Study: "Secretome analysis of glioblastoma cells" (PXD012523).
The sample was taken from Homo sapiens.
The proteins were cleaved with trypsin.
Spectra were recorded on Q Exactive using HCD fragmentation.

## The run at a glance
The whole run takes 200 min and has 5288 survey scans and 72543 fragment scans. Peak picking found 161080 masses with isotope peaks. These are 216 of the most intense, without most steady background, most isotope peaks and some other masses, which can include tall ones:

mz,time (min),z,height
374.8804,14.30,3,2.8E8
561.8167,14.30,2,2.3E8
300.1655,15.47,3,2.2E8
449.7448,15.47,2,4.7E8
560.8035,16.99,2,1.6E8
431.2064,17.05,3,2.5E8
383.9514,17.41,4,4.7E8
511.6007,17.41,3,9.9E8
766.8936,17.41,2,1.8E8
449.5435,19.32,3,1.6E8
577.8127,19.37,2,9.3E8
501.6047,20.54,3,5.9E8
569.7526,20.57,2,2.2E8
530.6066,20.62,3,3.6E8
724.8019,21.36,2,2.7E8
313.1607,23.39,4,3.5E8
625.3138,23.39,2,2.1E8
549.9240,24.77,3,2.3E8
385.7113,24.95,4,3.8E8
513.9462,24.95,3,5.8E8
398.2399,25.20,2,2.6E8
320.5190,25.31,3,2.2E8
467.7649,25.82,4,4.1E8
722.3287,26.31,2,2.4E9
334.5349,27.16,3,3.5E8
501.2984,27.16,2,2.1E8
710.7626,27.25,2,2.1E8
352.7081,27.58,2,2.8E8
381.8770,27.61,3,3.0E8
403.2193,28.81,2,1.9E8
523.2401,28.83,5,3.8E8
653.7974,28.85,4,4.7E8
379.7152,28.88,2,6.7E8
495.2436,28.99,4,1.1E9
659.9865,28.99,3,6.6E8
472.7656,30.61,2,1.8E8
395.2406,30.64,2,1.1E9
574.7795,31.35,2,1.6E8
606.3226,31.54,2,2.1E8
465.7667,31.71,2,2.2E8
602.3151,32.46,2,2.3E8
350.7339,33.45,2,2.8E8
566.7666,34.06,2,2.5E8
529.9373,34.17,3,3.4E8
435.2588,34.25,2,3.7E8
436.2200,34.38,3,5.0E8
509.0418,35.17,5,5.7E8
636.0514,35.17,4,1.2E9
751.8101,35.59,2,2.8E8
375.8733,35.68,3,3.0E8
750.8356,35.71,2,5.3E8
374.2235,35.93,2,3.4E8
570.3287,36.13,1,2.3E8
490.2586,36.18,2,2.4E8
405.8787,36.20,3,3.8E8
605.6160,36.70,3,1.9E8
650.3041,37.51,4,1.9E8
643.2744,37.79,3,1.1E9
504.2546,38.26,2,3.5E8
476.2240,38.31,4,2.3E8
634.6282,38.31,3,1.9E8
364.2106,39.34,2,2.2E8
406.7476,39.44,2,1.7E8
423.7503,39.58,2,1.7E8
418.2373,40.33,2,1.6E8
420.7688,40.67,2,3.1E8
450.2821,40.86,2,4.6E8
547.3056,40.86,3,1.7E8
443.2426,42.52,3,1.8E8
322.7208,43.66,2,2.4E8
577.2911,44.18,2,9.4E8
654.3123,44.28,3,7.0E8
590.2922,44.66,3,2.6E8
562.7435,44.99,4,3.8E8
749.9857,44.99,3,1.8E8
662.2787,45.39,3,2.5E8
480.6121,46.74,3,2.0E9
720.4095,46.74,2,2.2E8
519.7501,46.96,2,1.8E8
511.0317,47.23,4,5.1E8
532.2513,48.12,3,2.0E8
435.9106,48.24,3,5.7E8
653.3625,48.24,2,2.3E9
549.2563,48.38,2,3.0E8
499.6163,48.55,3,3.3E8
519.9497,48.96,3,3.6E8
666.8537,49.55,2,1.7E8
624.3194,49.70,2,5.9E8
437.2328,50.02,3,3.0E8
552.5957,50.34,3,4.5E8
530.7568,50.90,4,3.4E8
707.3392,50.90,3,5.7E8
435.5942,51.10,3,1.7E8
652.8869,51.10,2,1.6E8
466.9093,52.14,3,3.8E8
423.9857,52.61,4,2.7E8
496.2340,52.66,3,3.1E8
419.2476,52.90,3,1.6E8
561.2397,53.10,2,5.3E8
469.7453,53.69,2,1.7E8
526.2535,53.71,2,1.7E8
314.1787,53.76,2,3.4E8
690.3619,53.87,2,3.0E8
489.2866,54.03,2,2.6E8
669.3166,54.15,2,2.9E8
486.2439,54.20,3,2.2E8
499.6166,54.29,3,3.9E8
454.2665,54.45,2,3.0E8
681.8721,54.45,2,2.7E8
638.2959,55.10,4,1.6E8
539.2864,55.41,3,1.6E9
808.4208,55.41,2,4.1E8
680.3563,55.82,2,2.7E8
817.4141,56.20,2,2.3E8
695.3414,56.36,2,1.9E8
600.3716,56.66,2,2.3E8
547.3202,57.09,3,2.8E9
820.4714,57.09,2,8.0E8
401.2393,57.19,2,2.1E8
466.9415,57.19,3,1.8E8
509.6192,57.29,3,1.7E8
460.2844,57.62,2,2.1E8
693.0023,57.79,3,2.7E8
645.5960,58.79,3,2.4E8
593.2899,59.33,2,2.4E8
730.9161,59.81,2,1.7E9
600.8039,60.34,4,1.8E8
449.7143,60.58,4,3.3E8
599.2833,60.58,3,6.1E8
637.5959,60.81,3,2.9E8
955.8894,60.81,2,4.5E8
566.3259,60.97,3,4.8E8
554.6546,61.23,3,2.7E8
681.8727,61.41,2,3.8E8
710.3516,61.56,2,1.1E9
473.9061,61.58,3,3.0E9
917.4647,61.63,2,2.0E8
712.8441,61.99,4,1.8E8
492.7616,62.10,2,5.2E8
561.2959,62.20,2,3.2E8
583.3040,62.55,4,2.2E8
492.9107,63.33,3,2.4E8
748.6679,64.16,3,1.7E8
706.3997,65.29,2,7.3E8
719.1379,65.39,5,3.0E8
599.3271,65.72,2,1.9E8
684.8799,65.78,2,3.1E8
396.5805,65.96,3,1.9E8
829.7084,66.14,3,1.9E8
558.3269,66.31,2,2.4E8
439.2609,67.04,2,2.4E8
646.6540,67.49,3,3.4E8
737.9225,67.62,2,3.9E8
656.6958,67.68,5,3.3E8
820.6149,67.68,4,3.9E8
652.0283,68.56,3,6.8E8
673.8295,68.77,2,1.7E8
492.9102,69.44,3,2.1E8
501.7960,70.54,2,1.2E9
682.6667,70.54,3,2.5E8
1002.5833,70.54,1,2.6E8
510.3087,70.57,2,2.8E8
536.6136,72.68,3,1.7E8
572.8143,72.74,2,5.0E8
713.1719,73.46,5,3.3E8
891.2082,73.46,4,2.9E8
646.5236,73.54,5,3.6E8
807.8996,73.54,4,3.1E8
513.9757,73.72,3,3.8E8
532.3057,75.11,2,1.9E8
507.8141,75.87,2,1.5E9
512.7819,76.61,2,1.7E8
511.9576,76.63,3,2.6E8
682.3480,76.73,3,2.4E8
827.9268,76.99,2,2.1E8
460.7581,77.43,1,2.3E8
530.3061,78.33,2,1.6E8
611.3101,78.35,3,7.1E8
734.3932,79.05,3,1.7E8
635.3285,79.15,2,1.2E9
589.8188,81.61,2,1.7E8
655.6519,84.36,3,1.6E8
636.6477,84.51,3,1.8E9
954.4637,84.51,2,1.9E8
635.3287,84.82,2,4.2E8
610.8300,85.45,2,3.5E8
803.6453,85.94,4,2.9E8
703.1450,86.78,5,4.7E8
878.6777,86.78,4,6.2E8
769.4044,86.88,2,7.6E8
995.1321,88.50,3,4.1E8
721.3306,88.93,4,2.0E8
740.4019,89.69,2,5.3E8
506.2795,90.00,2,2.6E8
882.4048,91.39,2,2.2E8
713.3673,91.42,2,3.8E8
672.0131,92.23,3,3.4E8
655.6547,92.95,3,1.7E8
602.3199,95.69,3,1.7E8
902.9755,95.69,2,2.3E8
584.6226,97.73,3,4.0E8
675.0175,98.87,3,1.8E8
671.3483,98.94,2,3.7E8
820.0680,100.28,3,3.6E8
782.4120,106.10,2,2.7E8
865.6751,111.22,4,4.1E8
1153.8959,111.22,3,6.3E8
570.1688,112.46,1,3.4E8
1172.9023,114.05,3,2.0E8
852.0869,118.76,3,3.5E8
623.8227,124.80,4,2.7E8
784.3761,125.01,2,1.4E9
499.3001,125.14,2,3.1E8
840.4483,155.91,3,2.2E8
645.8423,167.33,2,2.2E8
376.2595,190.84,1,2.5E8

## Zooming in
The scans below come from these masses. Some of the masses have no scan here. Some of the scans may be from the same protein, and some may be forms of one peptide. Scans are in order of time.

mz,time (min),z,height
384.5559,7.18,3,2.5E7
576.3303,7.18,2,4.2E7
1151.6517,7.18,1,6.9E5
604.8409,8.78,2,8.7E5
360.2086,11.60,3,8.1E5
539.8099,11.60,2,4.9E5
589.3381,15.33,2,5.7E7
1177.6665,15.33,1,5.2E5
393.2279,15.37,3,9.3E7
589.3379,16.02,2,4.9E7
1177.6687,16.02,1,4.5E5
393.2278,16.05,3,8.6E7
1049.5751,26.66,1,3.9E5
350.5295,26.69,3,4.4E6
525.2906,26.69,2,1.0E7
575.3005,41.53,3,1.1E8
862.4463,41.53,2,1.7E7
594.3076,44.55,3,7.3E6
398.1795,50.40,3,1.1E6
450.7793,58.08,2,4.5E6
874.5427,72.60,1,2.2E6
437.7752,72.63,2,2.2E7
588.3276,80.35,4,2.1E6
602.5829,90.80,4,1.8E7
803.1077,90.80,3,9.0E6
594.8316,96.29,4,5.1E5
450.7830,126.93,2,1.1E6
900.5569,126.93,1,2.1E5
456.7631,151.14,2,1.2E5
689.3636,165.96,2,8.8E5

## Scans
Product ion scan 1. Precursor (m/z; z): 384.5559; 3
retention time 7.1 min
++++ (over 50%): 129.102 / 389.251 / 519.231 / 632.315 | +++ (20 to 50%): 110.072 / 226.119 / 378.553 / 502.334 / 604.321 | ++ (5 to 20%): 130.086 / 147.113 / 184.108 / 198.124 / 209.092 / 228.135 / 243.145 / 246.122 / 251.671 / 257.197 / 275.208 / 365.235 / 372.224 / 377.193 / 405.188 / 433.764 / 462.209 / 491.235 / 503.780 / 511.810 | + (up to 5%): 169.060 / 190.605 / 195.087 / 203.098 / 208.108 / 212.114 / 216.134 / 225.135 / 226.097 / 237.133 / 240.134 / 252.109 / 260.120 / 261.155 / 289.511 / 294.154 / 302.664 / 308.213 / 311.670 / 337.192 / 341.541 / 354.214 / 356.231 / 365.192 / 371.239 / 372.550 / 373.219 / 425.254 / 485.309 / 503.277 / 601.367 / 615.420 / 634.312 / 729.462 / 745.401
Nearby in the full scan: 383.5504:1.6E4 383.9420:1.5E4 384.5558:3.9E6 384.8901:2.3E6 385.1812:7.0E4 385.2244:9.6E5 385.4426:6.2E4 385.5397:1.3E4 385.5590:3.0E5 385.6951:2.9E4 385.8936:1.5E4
Sequence: EGVHGGLINKK
Chance of being right: 0.99
Ions assigned: 110.072 Imm-H, 129.102 y1-H2O+, 130.086 y1-NH3+, 147.113 y1+, 169.060 b2-H2O+, 195.087 int(HG), 203.098 b4-H2O++, 228.135 int(IN), 237.133 int(VH), 243.145 int(NK), 251.671 y4++, 252.109 int(HGG), 257.197 y2-H2O+, 260.120 b6-H2O++, 275.208 y2+, 289.511 y8+++, 294.154 int(GVH), 308.213 y5++, 341.541 y10+++, 356.231 int(INK), 365.192 int(HGGL), 365.235 y7++, 371.239 y3-H2O+, 372.224 y3-NH3+, 378.553 precursor-H2O+++, 389.251 y3+, 405.188 b4-H2O+, 425.254 y8-NH3++, 433.764 y8++, 462.209 b5-H2O+, 485.309 y4-NH3+, 502.334 y4+, 503.277 b10++, 511.810 y10++, 519.231 b6-H2O+, 615.420 y5+, 632.315 b7-H2O+, 729.462 y7+, 745.401 b8-H2O+

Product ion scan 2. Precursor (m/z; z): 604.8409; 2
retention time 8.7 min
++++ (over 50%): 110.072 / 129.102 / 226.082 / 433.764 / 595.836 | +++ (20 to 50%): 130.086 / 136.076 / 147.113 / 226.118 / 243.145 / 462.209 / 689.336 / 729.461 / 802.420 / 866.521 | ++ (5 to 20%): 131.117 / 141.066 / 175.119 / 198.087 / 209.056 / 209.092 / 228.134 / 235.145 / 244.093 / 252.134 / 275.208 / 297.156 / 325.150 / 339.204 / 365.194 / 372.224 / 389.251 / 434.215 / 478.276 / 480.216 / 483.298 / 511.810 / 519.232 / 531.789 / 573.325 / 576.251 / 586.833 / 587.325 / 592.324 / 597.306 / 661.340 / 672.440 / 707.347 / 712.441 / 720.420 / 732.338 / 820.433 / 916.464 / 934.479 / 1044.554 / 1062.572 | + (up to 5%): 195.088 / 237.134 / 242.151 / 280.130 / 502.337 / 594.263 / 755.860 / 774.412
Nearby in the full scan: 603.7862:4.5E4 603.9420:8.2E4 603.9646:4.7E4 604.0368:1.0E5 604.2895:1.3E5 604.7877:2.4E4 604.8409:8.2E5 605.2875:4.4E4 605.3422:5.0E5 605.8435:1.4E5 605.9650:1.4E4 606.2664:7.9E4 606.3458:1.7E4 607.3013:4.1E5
Sequence: (cam)-EGVHGGLINKK
Chance of being right: 0.45
Also possible: E(cam)GVHGGLINKK 0.40
The site of the modification is ambiguous.
Ions assigned, assuming the first: 110.072 Imm-H, 129.102 y1-H2O+, 130.086 y1-NH3+, 147.113 y1+, 195.088 int(HG), 226.082 b2-H2O+, 228.134 int(IN), 237.134 int(VH), 243.145 int(NK), 244.093 b2+, 275.208 y2+, 325.150 b3-H2O+, 365.194 int(HGGL), 372.224 y3-NH3+, 389.251 y3+, 433.764 y8++, 462.209 b4-H2O+, 480.216 b4+, 483.298 y9++, 502.337 y4+, 511.810 y10++, 519.232 b5-H2O+, 531.789 b10++, 576.251 b6-H2O+, 594.263 b6+, 595.836 precursor-H2O++, 672.440 y6+, 689.336 b7-H2O+, 707.347 b7+, 712.441 y7-NH3+, 729.461 y7+, 802.420 b8-H2O+, 820.433 b8+, 866.521 y8+, 916.464 b9-H2O+, 934.479 b9+, 1044.554 b10-H2O+, 1062.572 b10+

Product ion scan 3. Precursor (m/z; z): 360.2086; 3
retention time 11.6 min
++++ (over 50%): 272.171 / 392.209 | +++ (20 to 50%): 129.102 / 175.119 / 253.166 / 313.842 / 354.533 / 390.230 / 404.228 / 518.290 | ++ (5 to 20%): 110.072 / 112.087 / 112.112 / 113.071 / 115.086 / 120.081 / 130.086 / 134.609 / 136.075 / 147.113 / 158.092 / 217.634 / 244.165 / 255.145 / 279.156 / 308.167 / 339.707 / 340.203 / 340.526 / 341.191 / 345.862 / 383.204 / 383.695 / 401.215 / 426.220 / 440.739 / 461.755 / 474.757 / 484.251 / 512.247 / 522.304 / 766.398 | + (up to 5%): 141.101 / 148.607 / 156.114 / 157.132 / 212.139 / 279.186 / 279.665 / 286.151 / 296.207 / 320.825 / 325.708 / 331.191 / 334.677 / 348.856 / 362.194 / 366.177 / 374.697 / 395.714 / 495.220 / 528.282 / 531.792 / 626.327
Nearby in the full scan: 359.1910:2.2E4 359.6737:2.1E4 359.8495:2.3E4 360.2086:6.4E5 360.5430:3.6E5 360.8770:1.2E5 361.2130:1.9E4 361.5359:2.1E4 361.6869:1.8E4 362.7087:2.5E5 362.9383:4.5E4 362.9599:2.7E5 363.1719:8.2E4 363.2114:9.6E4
Sequence: (+26)-LRPEREPR
Chance of being right: 0.90
Ions assigned: 112.087 Imm-R-NH3, 112.112 a1+, 148.607 b2++, 158.092 y1-NH3+, 175.119 y1+, 255.145 y2-NH3+, 272.171 y2+, 279.156 y4++, 279.186 b2-NH3+, 286.151 int(ER), 296.207 b2+, 313.842 y7+++, 331.191 b5-NH3++, 334.677 y5-H2O++, 339.707 b5++, 354.533 precursor-NH3+++, 383.204 y3-H2O+, 383.695 y6-NH3++, 392.209 y6++, 395.714 b6-NH3++, 401.215 y3+, 404.228 b6++, 512.247 int(PERE), 522.304 b4+

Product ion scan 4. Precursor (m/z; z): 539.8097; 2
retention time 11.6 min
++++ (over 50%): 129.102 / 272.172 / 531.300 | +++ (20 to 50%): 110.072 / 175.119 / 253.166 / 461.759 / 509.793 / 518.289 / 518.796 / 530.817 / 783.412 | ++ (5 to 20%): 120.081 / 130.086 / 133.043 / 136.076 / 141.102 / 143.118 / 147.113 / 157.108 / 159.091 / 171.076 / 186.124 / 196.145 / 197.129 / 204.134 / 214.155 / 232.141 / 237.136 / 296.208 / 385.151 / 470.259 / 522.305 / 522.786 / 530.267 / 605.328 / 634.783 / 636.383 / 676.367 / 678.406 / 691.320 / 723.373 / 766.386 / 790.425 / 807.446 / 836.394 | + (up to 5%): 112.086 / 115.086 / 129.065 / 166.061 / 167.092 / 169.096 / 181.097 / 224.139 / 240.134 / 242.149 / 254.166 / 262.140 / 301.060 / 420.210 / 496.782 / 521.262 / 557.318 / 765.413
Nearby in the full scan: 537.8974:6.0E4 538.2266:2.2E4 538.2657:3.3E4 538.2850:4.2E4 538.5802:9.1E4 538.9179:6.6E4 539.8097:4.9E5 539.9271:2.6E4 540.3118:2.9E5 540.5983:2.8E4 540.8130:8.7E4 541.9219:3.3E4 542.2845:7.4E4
The same neutral mass as scan 3, in a different charge state and at about the same time. Shared peaks include that scan's b2+, b4+, y1+ and y2+.
Sequence: (+26)-LRPEREPR
Chance of being right: 0.85
Ions assigned: 112.086 Imm-R-NH3, 157.108 y1-H2O+, 175.119 y1+, 272.172 y2+, 296.208 b2+, 470.259 y7++, 522.305 b4+, 531.300 precursor-NH3++, 557.318 y4+, 678.406 b5+, 766.386 y6-NH3+, 783.412 y6+, 790.425 b6-NH3+, 807.446 b6+

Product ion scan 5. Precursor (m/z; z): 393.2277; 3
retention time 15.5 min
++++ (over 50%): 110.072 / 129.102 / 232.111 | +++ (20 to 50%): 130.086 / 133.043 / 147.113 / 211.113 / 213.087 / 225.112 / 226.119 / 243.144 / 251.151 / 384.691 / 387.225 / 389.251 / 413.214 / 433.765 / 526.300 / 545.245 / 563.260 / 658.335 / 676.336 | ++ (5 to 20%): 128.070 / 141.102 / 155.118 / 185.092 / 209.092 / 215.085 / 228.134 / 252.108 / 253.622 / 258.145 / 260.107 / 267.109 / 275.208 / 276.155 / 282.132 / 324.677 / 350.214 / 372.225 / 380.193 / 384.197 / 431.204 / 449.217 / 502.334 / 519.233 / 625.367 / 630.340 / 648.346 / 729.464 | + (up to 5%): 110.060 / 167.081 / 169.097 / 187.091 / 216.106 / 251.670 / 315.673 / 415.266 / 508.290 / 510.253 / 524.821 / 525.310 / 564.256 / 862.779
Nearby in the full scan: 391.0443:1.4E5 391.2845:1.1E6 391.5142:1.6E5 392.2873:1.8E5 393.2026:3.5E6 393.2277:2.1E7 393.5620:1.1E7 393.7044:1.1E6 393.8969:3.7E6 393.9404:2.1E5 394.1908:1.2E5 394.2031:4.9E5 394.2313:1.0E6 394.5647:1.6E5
Relative to scan 1, this peptide measures about 26.02 Da heavier. The peaks in common include scan 1's y1+, y2+, y3+, y4+, y4++, y7+ and y8++.
Sequence: (+26)-EGVHGGLINKK
Chance of being right: 0.85
Ions assigned: 110.072 Imm-H, 128.070 a1+, 129.102 y1-H2O+, 130.086 y1-NH3+, 147.113 y1+, 185.092 a2+, 213.087 b2+, 216.106 b4-H2O++, 225.112 b4++, 228.134 int(IN), 243.144 int(NK), 251.670 y4++, 252.108 int(HGG), 253.622 b5++, 275.208 y2+, 282.132 b6++, 372.225 y3-NH3+, 387.225 precursor-H2O+++, 389.251 y3+, 431.204 b4-H2O+, 433.765 y8++, 449.217 b4+, 502.334 y4+, 545.245 b6-H2O+, 563.260 b6+, 648.346 a7+, 658.335 b7-H2O+, 676.336 b7+, 729.464 y7+

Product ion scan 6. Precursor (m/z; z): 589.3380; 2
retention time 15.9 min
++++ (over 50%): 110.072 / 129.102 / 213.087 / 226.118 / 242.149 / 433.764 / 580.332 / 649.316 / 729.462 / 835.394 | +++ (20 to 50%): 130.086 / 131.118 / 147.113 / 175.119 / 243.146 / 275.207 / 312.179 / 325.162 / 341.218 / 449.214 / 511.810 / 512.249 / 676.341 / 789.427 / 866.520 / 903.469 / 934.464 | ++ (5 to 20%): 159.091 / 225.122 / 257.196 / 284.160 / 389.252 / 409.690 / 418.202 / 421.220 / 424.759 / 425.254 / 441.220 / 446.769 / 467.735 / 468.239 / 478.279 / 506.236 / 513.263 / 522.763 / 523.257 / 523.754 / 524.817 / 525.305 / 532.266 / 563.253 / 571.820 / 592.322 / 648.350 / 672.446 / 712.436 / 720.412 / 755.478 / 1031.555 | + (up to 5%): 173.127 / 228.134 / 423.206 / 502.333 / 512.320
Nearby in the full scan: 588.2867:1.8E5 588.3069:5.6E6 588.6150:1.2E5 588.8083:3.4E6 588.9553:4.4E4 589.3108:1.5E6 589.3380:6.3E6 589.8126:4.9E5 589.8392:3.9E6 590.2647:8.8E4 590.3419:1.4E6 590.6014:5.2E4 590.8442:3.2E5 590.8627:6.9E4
Same neutral mass as scan 5, in a different charge state and at about the same time. The peaks in common include scan 5's b6+, b7+, y1+, y2+, y3+, y4+, y7+ and y8++.
Sequence: (+26)-EGVHGGLINKK
Chance of being right: 0.85
Ions assigned: 110.072 Imm-H, 129.102 y1-H2O+, 130.086 y1-NH3+, 147.113 y1+, 213.087 b2+, 228.134 int(IN), 243.146 int(NK), 257.196 y2-H2O+, 275.207 y2+, 284.160 a3+, 341.218 int(LIN), 389.252 y3+, 421.220 a4+, 425.254 y8-NH3++, 433.764 y8++, 449.214 b4+, 502.333 y4+, 506.236 b5+, 511.810 y10++, 563.253 b6+, 580.332 precursor-H2O++, 648.350 a7+, 672.446 y6+, 676.341 b7+, 712.436 y7-NH3+, 729.462 y7+, 789.427 b8+, 866.520 y8+, 903.469 b9+, 1031.555 b10+

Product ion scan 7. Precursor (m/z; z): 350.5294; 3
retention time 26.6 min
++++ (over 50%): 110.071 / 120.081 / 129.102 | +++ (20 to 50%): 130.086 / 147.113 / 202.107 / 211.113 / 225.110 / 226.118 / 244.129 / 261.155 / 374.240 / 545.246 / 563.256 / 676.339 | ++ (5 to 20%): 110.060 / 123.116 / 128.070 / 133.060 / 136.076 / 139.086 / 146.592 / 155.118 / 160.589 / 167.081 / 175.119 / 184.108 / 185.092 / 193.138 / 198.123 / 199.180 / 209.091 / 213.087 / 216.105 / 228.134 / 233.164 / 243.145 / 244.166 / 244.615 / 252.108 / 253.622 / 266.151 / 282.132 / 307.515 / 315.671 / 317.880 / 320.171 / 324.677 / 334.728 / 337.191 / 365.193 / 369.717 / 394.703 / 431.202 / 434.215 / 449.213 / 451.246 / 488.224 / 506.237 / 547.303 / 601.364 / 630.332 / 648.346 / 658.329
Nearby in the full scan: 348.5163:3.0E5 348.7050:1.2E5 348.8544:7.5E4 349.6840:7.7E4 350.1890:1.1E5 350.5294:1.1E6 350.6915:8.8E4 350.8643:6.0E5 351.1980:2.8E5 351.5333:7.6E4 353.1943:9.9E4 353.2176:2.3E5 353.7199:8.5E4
Relative to scan 5, this peptide measures about 128.09 Da lighter. Recurring here: that scan's b2+, b4+, b4++, b5++, b6+, b6++, b7+ and y1+. Shifted by that mass, divided by the ion's charge: scan 5's y3+ to 261.155 (y2+ here), y4+ to 374.240 (y3+ here), y7+ to 601.364 (y6+ here), y8++ to 369.717 (y7++ here).
Sequence: (+26)-EGVHGGLINK
Chance of being right: 0.85
Ions assigned: 110.071 Imm-H, 128.070 a1+, 129.102 y1-H2O+, 130.086 y1-NH3+, 147.113 y1+, 185.092 a2+, 213.087 b2+, 216.105 b4-H2O++, 225.110 b4++, 228.134 int(IN), 243.145 y2-H2O+, 244.129 y2-NH3+, 244.166 y4++, 244.615 b5-H2O++, 252.108 int(HGG), 253.622 b5++, 261.155 y2+, 282.132 b6++, 365.193 int(HGGL), 369.717 y7++, 374.240 y3+, 431.202 b4-H2O+, 449.213 b4+, 488.224 b5-H2O+, 506.237 b5+, 545.246 b6-H2O+, 563.256 b6+, 601.364 y6+, 648.346 a7+, 658.329 b7-H2O+, 676.339 b7+

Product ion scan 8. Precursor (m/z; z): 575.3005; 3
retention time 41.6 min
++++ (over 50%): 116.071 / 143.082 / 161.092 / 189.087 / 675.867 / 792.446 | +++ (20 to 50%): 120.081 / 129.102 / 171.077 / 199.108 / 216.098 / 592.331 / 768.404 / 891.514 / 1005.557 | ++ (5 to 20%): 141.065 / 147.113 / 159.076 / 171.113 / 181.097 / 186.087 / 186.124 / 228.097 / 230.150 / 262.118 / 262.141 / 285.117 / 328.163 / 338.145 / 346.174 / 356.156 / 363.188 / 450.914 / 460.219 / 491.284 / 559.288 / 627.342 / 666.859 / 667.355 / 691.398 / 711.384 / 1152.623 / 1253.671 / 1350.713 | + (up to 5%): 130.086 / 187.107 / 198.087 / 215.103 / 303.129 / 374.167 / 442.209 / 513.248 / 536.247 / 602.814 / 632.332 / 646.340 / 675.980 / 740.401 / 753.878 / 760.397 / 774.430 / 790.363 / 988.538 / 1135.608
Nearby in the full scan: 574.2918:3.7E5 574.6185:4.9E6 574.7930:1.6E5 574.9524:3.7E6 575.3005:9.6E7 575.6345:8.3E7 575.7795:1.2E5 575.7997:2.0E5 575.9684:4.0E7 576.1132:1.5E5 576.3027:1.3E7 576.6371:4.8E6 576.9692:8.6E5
Sequence: STGGAPTFNVTVTKTDK
Chance of being right: 0.99
Ions assigned: 120.081 Imm-F, 129.102 y1-H2O+, 130.086 y1-NH3+, 141.065 int(TG-H2O), 147.113 y1+, 159.076 int(TG), 161.092 a2+, 171.077 b2-H2O+, 171.113 int(PT-CO), 181.097 int(PT-H2O), 186.087 int(GGA), 189.087 b2+, 198.087 int(TGG-H2O), 199.108 int(PT), 216.098 int(TGG), 228.097 b3-H2O+, 230.150 int(TK), 262.118 int(FN), 262.141 y2+, 285.117 b4-H2O+, 303.129 b4+, 346.174 a5+, 356.156 b5-H2O+, 363.188 y3+, 374.167 b5+, 460.219 int(PTFN), 491.284 y4+, 559.288 int(PTFNV), 592.331 y5+, 627.342 y11++, 666.859 y12-H2O++, 667.355 y12-NH3++, 675.867 y12++, 691.398 y6+, 711.384 y13++, 768.404 y15++, 774.430 y7-H2O+, 792.446 y7+, 891.514 y8+, 988.538 y9-NH3+, 1005.557 y9+, 1135.608 y10-NH3+, 1152.623 y10+, 1253.671 y11+

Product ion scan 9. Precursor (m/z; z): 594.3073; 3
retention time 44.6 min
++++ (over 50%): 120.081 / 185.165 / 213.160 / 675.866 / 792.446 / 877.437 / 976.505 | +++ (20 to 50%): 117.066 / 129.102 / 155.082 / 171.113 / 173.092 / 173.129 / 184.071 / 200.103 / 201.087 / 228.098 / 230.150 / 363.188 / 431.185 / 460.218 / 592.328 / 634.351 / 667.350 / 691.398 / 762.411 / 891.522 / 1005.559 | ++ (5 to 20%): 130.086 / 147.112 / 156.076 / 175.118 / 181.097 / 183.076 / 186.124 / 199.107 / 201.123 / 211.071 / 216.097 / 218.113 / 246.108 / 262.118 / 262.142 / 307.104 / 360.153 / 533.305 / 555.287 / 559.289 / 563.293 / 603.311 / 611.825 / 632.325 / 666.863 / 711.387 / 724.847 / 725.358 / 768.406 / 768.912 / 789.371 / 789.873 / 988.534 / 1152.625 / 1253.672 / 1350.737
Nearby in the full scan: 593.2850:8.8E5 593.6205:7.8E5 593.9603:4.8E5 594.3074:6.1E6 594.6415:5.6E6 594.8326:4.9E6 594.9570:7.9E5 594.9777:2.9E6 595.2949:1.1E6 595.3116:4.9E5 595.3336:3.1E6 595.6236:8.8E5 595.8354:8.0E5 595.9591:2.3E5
Compared with scan 8, this peptide measures about 57.02 Da heavier. Recurring here: scan 8's y7+, y8+, y9+, y10+, y11+, y12++, y13++ and y15++. Moved by the same mass: that scan's b2+ to 246.108, b4+ to 360.153, b5+ to 431.185.
Sequence: (cam)-STGGAPTFNVTVTKTDK
Chance of being right: 0.70
Ions assigned: 117.066 a1+, 120.081 Imm-F, 129.102 y1-H2O+, 130.086 y1-NH3+, 147.112 y1+, 171.113 int(PT-CO), 173.092 y3-H2O++, 173.129 int(VT-CO), 181.097 int(PT-H2O), 199.107 int(PT), 201.123 int(VT), 216.097 int(TGG), 218.113 a2+, 228.098 b2-H2O+, 230.150 int(TK), 246.108 b2+, 262.118 int(FN), 262.142 y2+, 360.153 b4+, 363.188 y3+, 431.185 b5+, 460.218 int(PTFN), 559.289 int(PTFNV), 592.328 y5+, 666.863 y12-H2O++, 667.350 y12-NH3++, 675.866 y12++, 691.398 y6+, 711.387 y13++, 768.406 y15++, 768.912 y15++ iso1, 792.446 y7+, 891.522 y8+, 988.534 y9-NH3+, 1005.559 y9+, 1152.625 y10+, 1253.672 y11+, 1350.737 y12+

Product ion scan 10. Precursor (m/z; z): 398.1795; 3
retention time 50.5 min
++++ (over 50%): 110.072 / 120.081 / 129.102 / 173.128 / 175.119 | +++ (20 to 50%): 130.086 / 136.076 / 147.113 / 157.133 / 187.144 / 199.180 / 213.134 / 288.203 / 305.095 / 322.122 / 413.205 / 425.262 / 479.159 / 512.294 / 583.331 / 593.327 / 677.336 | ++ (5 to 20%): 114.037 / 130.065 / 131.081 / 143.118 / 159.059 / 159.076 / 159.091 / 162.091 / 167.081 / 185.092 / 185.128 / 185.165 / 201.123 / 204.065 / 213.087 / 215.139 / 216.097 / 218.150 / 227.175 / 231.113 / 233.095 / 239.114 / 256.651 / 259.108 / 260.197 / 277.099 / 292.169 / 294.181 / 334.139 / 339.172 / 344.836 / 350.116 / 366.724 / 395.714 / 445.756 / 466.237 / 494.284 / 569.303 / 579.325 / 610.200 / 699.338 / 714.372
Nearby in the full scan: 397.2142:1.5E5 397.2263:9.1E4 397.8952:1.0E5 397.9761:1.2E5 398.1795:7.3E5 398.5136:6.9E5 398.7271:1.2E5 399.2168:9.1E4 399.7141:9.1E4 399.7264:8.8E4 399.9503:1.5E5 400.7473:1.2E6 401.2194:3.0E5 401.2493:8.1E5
Sequence: (+26)-C(cam)YEMASHLR
Chance of being right: 0.90
Ions assigned: 110.072 Imm-H, 136.076 Imm-Y, 159.059 a1+, 175.119 y1+, 213.134 y3++, 256.651 y4++, 288.203 y2+, 292.169 y5++, 322.122 a2+, 350.116 b2+, 413.205 y7-H2O++, 425.262 y3+, 479.159 b3+, 494.284 y4-H2O+, 512.294 y4+, 583.331 y5+, 610.200 b4+, 714.372 y6+

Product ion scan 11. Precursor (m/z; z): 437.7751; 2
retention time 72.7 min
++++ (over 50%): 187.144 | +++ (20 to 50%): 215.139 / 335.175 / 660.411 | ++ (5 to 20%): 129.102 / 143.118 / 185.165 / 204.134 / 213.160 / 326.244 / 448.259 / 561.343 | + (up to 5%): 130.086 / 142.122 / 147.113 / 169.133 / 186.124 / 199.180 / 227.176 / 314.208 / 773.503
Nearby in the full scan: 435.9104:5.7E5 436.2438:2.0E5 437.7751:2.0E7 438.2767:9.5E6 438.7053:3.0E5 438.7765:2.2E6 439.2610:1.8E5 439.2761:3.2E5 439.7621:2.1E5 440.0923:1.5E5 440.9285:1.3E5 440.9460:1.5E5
Sequence: TLVLLMGK
Chance of being right: 0.99
Ions assigned: 129.102 y1-H2O+, 130.086 y1-NH3+, 147.113 y1+, 185.165 int(LV-CO), 186.124 y2-H2O+, 187.144 a2+, 199.180 int(LL-CO), 204.134 y2+, 213.160 int(LV), 215.139 b2+, 227.176 int(LL), 314.208 b3+, 326.244 int(LVL), 335.175 y3+, 448.259 y4+, 561.343 y5+, 660.411 y6+, 773.503 y7+

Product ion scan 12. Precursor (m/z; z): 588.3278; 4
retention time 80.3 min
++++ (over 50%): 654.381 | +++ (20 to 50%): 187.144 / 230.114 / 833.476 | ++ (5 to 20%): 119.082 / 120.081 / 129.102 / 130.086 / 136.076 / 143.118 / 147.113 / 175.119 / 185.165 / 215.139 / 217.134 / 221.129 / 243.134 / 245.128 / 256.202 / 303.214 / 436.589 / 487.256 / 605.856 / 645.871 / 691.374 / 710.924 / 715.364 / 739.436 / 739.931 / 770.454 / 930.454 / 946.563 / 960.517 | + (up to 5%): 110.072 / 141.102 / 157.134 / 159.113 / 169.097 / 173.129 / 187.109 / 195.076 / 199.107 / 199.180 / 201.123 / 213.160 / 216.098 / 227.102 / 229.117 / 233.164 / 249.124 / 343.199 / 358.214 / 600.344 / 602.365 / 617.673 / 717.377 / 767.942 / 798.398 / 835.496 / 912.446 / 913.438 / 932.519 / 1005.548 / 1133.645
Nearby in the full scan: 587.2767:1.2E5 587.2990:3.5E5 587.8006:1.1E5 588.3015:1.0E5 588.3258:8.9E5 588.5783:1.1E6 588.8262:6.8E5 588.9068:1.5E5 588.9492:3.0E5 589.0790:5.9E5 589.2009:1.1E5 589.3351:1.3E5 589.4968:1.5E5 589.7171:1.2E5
Sequence: PFLELDTNLPANRVPAGLEKR
Chance of being right: 0.99
Ions assigned: 120.081 Imm-F, 141.102 int(PA-CO), 169.097 int(PA), 175.119 y1+, 201.123 int(LD-CO), 215.139 int(LE-CO), 216.098 int(TN), 217.134 a2+, 229.117 int(LD), 243.134 int(LE), 245.128 b2+, 303.214 y2+, 358.214 b3+, 436.589 y12+++, 487.256 b4+, 600.344 b5+, 602.365 y5+, 605.856 y11++, 645.871 y12-NH3++, 654.381 y12++, 710.924 y13++, 715.364 b6+, 767.942 y14++, 770.454 y7+, 798.398 b7-H2O+, 912.446 b8-H2O+, 913.438 b8-NH3+, 930.454 b8+, 932.519 y17++

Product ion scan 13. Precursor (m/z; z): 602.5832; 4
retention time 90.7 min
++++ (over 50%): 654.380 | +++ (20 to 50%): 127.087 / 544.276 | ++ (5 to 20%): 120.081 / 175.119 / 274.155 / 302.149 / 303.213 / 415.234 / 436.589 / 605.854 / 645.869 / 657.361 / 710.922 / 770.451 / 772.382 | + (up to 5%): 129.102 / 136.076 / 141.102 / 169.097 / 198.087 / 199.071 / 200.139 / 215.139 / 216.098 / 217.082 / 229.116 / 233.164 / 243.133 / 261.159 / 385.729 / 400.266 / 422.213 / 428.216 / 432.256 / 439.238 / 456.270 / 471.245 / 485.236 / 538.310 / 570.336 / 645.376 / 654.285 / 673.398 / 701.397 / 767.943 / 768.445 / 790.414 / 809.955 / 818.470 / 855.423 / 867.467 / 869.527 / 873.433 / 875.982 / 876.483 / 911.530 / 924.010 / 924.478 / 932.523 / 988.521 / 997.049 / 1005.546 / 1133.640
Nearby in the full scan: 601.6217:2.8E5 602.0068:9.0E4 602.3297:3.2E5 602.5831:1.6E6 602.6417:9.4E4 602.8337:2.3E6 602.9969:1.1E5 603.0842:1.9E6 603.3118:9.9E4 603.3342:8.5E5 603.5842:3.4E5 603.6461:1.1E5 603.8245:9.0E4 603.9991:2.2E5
Relative to scan 12, this peptide measures about 57.02 Da heavier. Recurring here: that scan's y2+, y7+, y11++, y12++, y12+++, y13++, y14++ and y17++. Shifted by that mass: that scan's b2+ to 302.149, b3+ to 415.234, b4+ to 544.276, b5+ to 657.361, b6+ to 772.382.
Sequence: (cam)-PFLELDTNLPANRVPAGLEKR
Chance of being right: 0.75
Ions assigned: 120.081 Imm-F, 127.087 a1+, 141.102 int(PA-CO), 169.097 int(PA), 175.119 y1+, 198.087 int(TN-H2O), 199.071 int(DT-H2O), 215.139 int(LE-CO), 216.098 int(TN), 217.082 int(DT), 229.116 int(LD), 233.164 int(FL-CO), 243.133 int(LE), 261.159 int(FL), 274.155 a2+, 302.149 b2+, 303.213 y2+, 385.729 y7++, 415.234 b3+, 432.256 y3+, 436.589 y12+++, 439.238 int(PANR), 471.245 int(LELD), 538.310 int(PANRV), 544.276 b4+, 570.336 y10++, 605.854 y11++, 645.376 y12-H2O++, 645.869 y12-NH3++, 654.380 y12++, 657.361 b5+, 673.398 y6+, 710.922 y13++, 767.943 y14++, 768.445 y14++ iso1, 770.451 y7+, 772.382 b6+, 809.955 y15-NH3++, 818.470 y15++, 855.423 b7-H2O+, 867.467 y16-NH3++, 869.527 y8+, 873.433 b7+, 875.982 y16++, 876.483 y16++ iso1, 924.010 y17-NH3++, 932.523 y17++, 997.049 y18++

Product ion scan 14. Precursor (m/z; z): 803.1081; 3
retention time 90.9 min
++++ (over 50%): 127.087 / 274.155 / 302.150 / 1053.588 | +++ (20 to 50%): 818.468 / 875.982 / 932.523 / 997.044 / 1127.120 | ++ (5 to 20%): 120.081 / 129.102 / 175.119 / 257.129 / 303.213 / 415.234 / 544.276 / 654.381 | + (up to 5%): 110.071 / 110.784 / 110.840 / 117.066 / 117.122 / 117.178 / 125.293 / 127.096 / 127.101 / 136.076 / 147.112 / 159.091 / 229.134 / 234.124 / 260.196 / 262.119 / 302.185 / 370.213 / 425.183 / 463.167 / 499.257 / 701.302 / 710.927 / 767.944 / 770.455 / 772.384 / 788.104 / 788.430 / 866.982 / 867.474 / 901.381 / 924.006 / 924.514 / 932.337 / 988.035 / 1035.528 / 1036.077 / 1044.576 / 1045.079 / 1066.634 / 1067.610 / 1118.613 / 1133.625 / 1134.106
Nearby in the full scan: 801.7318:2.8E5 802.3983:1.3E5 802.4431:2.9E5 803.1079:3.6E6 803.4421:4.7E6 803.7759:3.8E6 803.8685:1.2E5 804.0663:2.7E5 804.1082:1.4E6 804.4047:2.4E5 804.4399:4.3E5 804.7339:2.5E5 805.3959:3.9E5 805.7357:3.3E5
Against scan 12, the neutral mass is about 57.02 Da heavier. Shared peaks include scan 12's y1+, y2+, y7+, y12++, y13++, y14++ and y17++. Moved by the same mass: scan 12's b2+ to 302.150, b3+ to 415.234, b4+ to 544.276, b6+ to 772.384.
Sequence: (cam)-PFLELDTNLPANRVPAGLEKR
Chance of being right: 0.80
Ions assigned: 120.081 Imm-F, 127.087 a1+, 175.119 y1+, 274.155 a2+, 302.150 b2+, 303.213 y2+, 415.234 b3+, 544.276 b4+, 654.381 y12++, 710.927 y13++, 767.944 y14++, 770.455 y7+, 772.384 b6+, 818.468 y15++, 866.982 y16-H2O++, 867.474 y16-NH3++, 875.982 y16++, 924.006 y17-NH3++, 924.514 y17-NH3++ iso1, 932.523 y17++, 988.035 y18-H2O++, 997.044 y18++, 1044.576 y19-H2O++, 1045.079 y19-NH3++, 1053.588 y19++, 1118.613 y20-NH3++, 1127.120 y20++

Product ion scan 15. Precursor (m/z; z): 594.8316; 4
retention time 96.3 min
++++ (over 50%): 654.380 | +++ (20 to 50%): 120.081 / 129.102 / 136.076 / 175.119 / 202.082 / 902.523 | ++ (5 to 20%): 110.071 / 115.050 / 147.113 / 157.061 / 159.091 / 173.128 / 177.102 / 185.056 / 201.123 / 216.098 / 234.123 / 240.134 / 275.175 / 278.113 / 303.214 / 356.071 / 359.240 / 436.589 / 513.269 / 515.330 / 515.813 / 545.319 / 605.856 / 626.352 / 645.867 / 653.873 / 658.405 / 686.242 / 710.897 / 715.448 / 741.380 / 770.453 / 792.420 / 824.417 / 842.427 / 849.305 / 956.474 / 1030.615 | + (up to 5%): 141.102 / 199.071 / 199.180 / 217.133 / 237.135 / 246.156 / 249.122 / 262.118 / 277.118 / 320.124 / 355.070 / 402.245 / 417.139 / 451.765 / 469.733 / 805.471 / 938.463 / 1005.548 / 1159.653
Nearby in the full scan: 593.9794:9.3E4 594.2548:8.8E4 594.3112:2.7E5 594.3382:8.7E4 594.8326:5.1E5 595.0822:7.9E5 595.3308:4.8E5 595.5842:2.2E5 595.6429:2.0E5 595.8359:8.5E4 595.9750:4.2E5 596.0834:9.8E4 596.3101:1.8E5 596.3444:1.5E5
Against scan 12, the neutral mass is about 26.02 Da heavier. Shared peaks include scan 12's y1+, y2+, y7+, y11++, y12++ and y12+++. Moved by the same mass: that scan's b4+ to 513.269, b5+ to 626.352, b6+ to 741.380, b8+ to 956.474.
Sequence: (+26)-PFLELDTNLPANRVPAGLEKR
Chance of being right: 0.85
Ions assigned: 120.081 Imm-F, 175.119 y1+, 303.214 y2+, 436.589 y12+++, 513.269 b4+, 605.856 y11++, 626.352 b5+, 645.867 y12-NH3++, 654.380 y12++, 741.380 b6+, 770.453 y7+, 824.417 b7-H2O+, 842.427 b7+, 938.463 b8-H2O+, 956.474 b8+

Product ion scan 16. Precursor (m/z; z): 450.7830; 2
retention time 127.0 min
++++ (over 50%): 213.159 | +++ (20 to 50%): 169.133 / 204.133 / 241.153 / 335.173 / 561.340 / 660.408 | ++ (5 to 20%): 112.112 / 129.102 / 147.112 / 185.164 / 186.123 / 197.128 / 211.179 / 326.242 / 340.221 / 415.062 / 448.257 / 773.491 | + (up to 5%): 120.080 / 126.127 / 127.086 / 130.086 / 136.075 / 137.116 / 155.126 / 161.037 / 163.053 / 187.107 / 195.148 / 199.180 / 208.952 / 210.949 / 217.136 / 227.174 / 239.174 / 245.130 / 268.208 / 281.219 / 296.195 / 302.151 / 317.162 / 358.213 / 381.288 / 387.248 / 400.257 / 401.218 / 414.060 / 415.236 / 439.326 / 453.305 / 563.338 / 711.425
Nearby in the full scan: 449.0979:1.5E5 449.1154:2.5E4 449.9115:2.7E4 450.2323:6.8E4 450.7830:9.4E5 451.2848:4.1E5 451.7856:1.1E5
Against scan 11, the neutral mass is about 26.02 Da heavier. Recurring here: scan 11's y1+, y2+, y3+, y4+, y5+, y6+ and y7+. Shifted by that mass: scan 11's b2+ to 241.153, b3+ to 340.221.
Sequence: (+26)-TLVLLMGK
Chance of being right: 0.85
Ions assigned: 129.102 y1-H2O+, 130.086 y1-NH3+, 147.112 y1+, 186.123 y2-H2O+, 187.107 y2-NH3+, 199.180 int(LL-CO), 204.133 y2+, 213.159 a2+, 217.136 int(LM-CO), 227.174 int(LL), 241.153 b2+, 245.130 int(LM), 302.151 int(LMG), 317.162 y3-H2O+, 326.242 int(LVL), 335.173 y3+, 340.221 b3+, 358.213 int(LLM), 387.248 y7++, 415.236 int(LLMG), 439.326 int(LVLL), 448.257 y4+, 453.305 b4+, 561.340 y5+, 660.408 y6+, 773.491 y7+

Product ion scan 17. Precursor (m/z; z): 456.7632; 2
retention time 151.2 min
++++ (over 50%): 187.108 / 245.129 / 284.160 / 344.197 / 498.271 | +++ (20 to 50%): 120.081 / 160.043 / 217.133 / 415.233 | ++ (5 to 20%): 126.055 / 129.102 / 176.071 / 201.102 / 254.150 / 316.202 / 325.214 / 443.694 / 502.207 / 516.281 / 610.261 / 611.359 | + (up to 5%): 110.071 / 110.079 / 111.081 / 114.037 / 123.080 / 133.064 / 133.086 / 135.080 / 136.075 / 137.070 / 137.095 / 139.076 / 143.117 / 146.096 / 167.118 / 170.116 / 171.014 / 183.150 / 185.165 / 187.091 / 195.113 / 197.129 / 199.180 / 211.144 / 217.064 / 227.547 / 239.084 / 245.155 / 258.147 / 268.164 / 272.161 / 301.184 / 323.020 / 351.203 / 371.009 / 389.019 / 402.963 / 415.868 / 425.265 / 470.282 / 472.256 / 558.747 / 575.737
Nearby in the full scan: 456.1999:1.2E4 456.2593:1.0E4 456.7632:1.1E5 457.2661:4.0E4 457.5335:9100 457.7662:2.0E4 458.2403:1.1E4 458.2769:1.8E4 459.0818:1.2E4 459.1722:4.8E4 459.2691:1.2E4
Sequence: (+26)-FAVATLPPA
Chance of being right: 0.90
Ions assigned: 120.081 Imm-F, 146.096 a1+, 167.118 int(PP-CO), 183.150 int(LP-CO), 187.108 y2+, 195.113 int(PP), 211.144 int(LP), 217.133 a2+, 245.129 b2+, 254.150 int(VAT-H2O), 272.161 int(VAT), 284.160 y3+, 316.202 a3+, 344.197 b3+, 415.233 b4+, 498.271 b5-H2O+, 516.281 b5+, 611.359 b6-H2O+

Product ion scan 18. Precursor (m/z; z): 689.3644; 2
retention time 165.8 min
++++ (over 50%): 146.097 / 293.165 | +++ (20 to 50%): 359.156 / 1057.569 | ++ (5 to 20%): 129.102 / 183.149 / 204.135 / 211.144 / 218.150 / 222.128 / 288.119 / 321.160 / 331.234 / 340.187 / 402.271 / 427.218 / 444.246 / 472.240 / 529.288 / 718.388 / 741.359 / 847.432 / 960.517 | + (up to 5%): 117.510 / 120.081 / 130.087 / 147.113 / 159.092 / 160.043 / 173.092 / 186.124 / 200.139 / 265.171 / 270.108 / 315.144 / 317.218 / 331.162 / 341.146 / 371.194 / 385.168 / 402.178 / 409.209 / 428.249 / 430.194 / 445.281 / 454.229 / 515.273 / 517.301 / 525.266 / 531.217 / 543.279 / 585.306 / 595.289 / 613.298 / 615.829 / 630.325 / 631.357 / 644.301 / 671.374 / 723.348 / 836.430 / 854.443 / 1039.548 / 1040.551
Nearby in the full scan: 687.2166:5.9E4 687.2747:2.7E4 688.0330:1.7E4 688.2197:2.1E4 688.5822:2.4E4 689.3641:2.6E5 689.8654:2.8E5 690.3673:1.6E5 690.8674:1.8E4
Sequence: (+26)-FFPLESWQIGK
Chance of being right: 0.55
Ions assigned: 120.081 Imm-F, 129.102 y1-H2O+, 130.087 y1-NH3+, 146.097 a1+, 147.113 y1+, 159.092 Imm-W, 183.149 int(PL-CO), 186.124 y2-H2O+, 204.135 y2+, 211.144 int(PL), 293.165 a2+, 315.144 int(WQ), 317.218 y3+, 321.160 b2+, 340.187 int(PLE), 402.178 int(SWQ), 427.218 int(PLES), 428.249 y4-NH3+, 445.281 y4+, 529.288 y9++, 531.217 int(ESWQ), 613.298 int(PLESW), 631.357 y5+, 718.388 y6+, 741.359 int(PLESWQ), 847.432 y7+, 960.517 y8+, 1040.551 y9-NH3+, 1057.569 y9+

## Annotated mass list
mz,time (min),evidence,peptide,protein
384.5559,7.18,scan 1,EGVHGGLINKK,PFN1
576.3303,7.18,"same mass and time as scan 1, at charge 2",EGVHGGLINKK,PFN1
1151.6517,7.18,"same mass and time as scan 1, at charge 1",EGVHGGLINKK,PFN1
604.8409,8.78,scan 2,(cam)-EGVHGGLINKK (site uncertain),PFN1
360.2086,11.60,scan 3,(+26)-LRPEREPR,TRIM28
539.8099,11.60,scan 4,(+26)-LRPEREPR,TRIM28
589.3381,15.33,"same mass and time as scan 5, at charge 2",(+26)-EGVHGGLINKK,PFN1
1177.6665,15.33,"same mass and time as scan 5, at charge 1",(+26)-EGVHGGLINKK,PFN1
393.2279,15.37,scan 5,(+26)-EGVHGGLINKK,PFN1
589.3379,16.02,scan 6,(+26)-EGVHGGLINKK,PFN1
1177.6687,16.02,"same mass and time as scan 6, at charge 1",(+26)-EGVHGGLINKK,PFN1
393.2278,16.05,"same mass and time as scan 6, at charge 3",(+26)-EGVHGGLINKK,PFN1
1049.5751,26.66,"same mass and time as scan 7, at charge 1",(+26)-EGVHGGLINK,PFN1
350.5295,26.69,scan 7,(+26)-EGVHGGLINK,PFN1
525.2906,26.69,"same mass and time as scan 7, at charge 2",(+26)-EGVHGGLINK,PFN1
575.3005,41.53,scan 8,STGGAPTFNVTVTKTDK,PFN1
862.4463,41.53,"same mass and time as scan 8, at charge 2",STGGAPTFNVTVTKTDK,PFN1
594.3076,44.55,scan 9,(cam)-STGGAPTFNVTVTKTDK (uncertain),"PFN1, if the peptide is right"
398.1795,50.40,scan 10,(+26)-C(cam)YEMASHLR,PFN1
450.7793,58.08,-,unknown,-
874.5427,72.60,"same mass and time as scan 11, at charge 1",TLVLLMGK,PFN1
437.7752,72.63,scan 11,TLVLLMGK,PFN1
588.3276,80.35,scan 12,PFLELDTNLPANRVPAGLEKR,DDT (or a close relative)
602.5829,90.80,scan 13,(cam)-PFLELDTNLPANRVPAGLEKR (uncertain),"DDT (or a close relative), if the peptide is right"
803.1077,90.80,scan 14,(cam)-PFLELDTNLPANRVPAGLEKR (uncertain),"DDT (or a close relative), if the peptide is right"
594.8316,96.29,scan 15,(+26)-PFLELDTNLPANRVPAGLEKR,DDT (or a close relative)
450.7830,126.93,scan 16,(+26)-TLVLLMGK,PFN1
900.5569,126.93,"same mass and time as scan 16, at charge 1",(+26)-TLVLLMGK,PFN1
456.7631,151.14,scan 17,(+26)-FAVATLPPA,PSMB6
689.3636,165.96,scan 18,(+26)-FFPLESWQIGK (uncertain),"DDT, if the peptide is right"

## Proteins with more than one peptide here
- Scans 1, 2, 5, 6, 7, 8, 10, 11 and 16: 5 peptides of Profilin-1 (PFN1, P07737). These scans cover residues 92-136 of its 140 residues. Scan 9 may belong here too.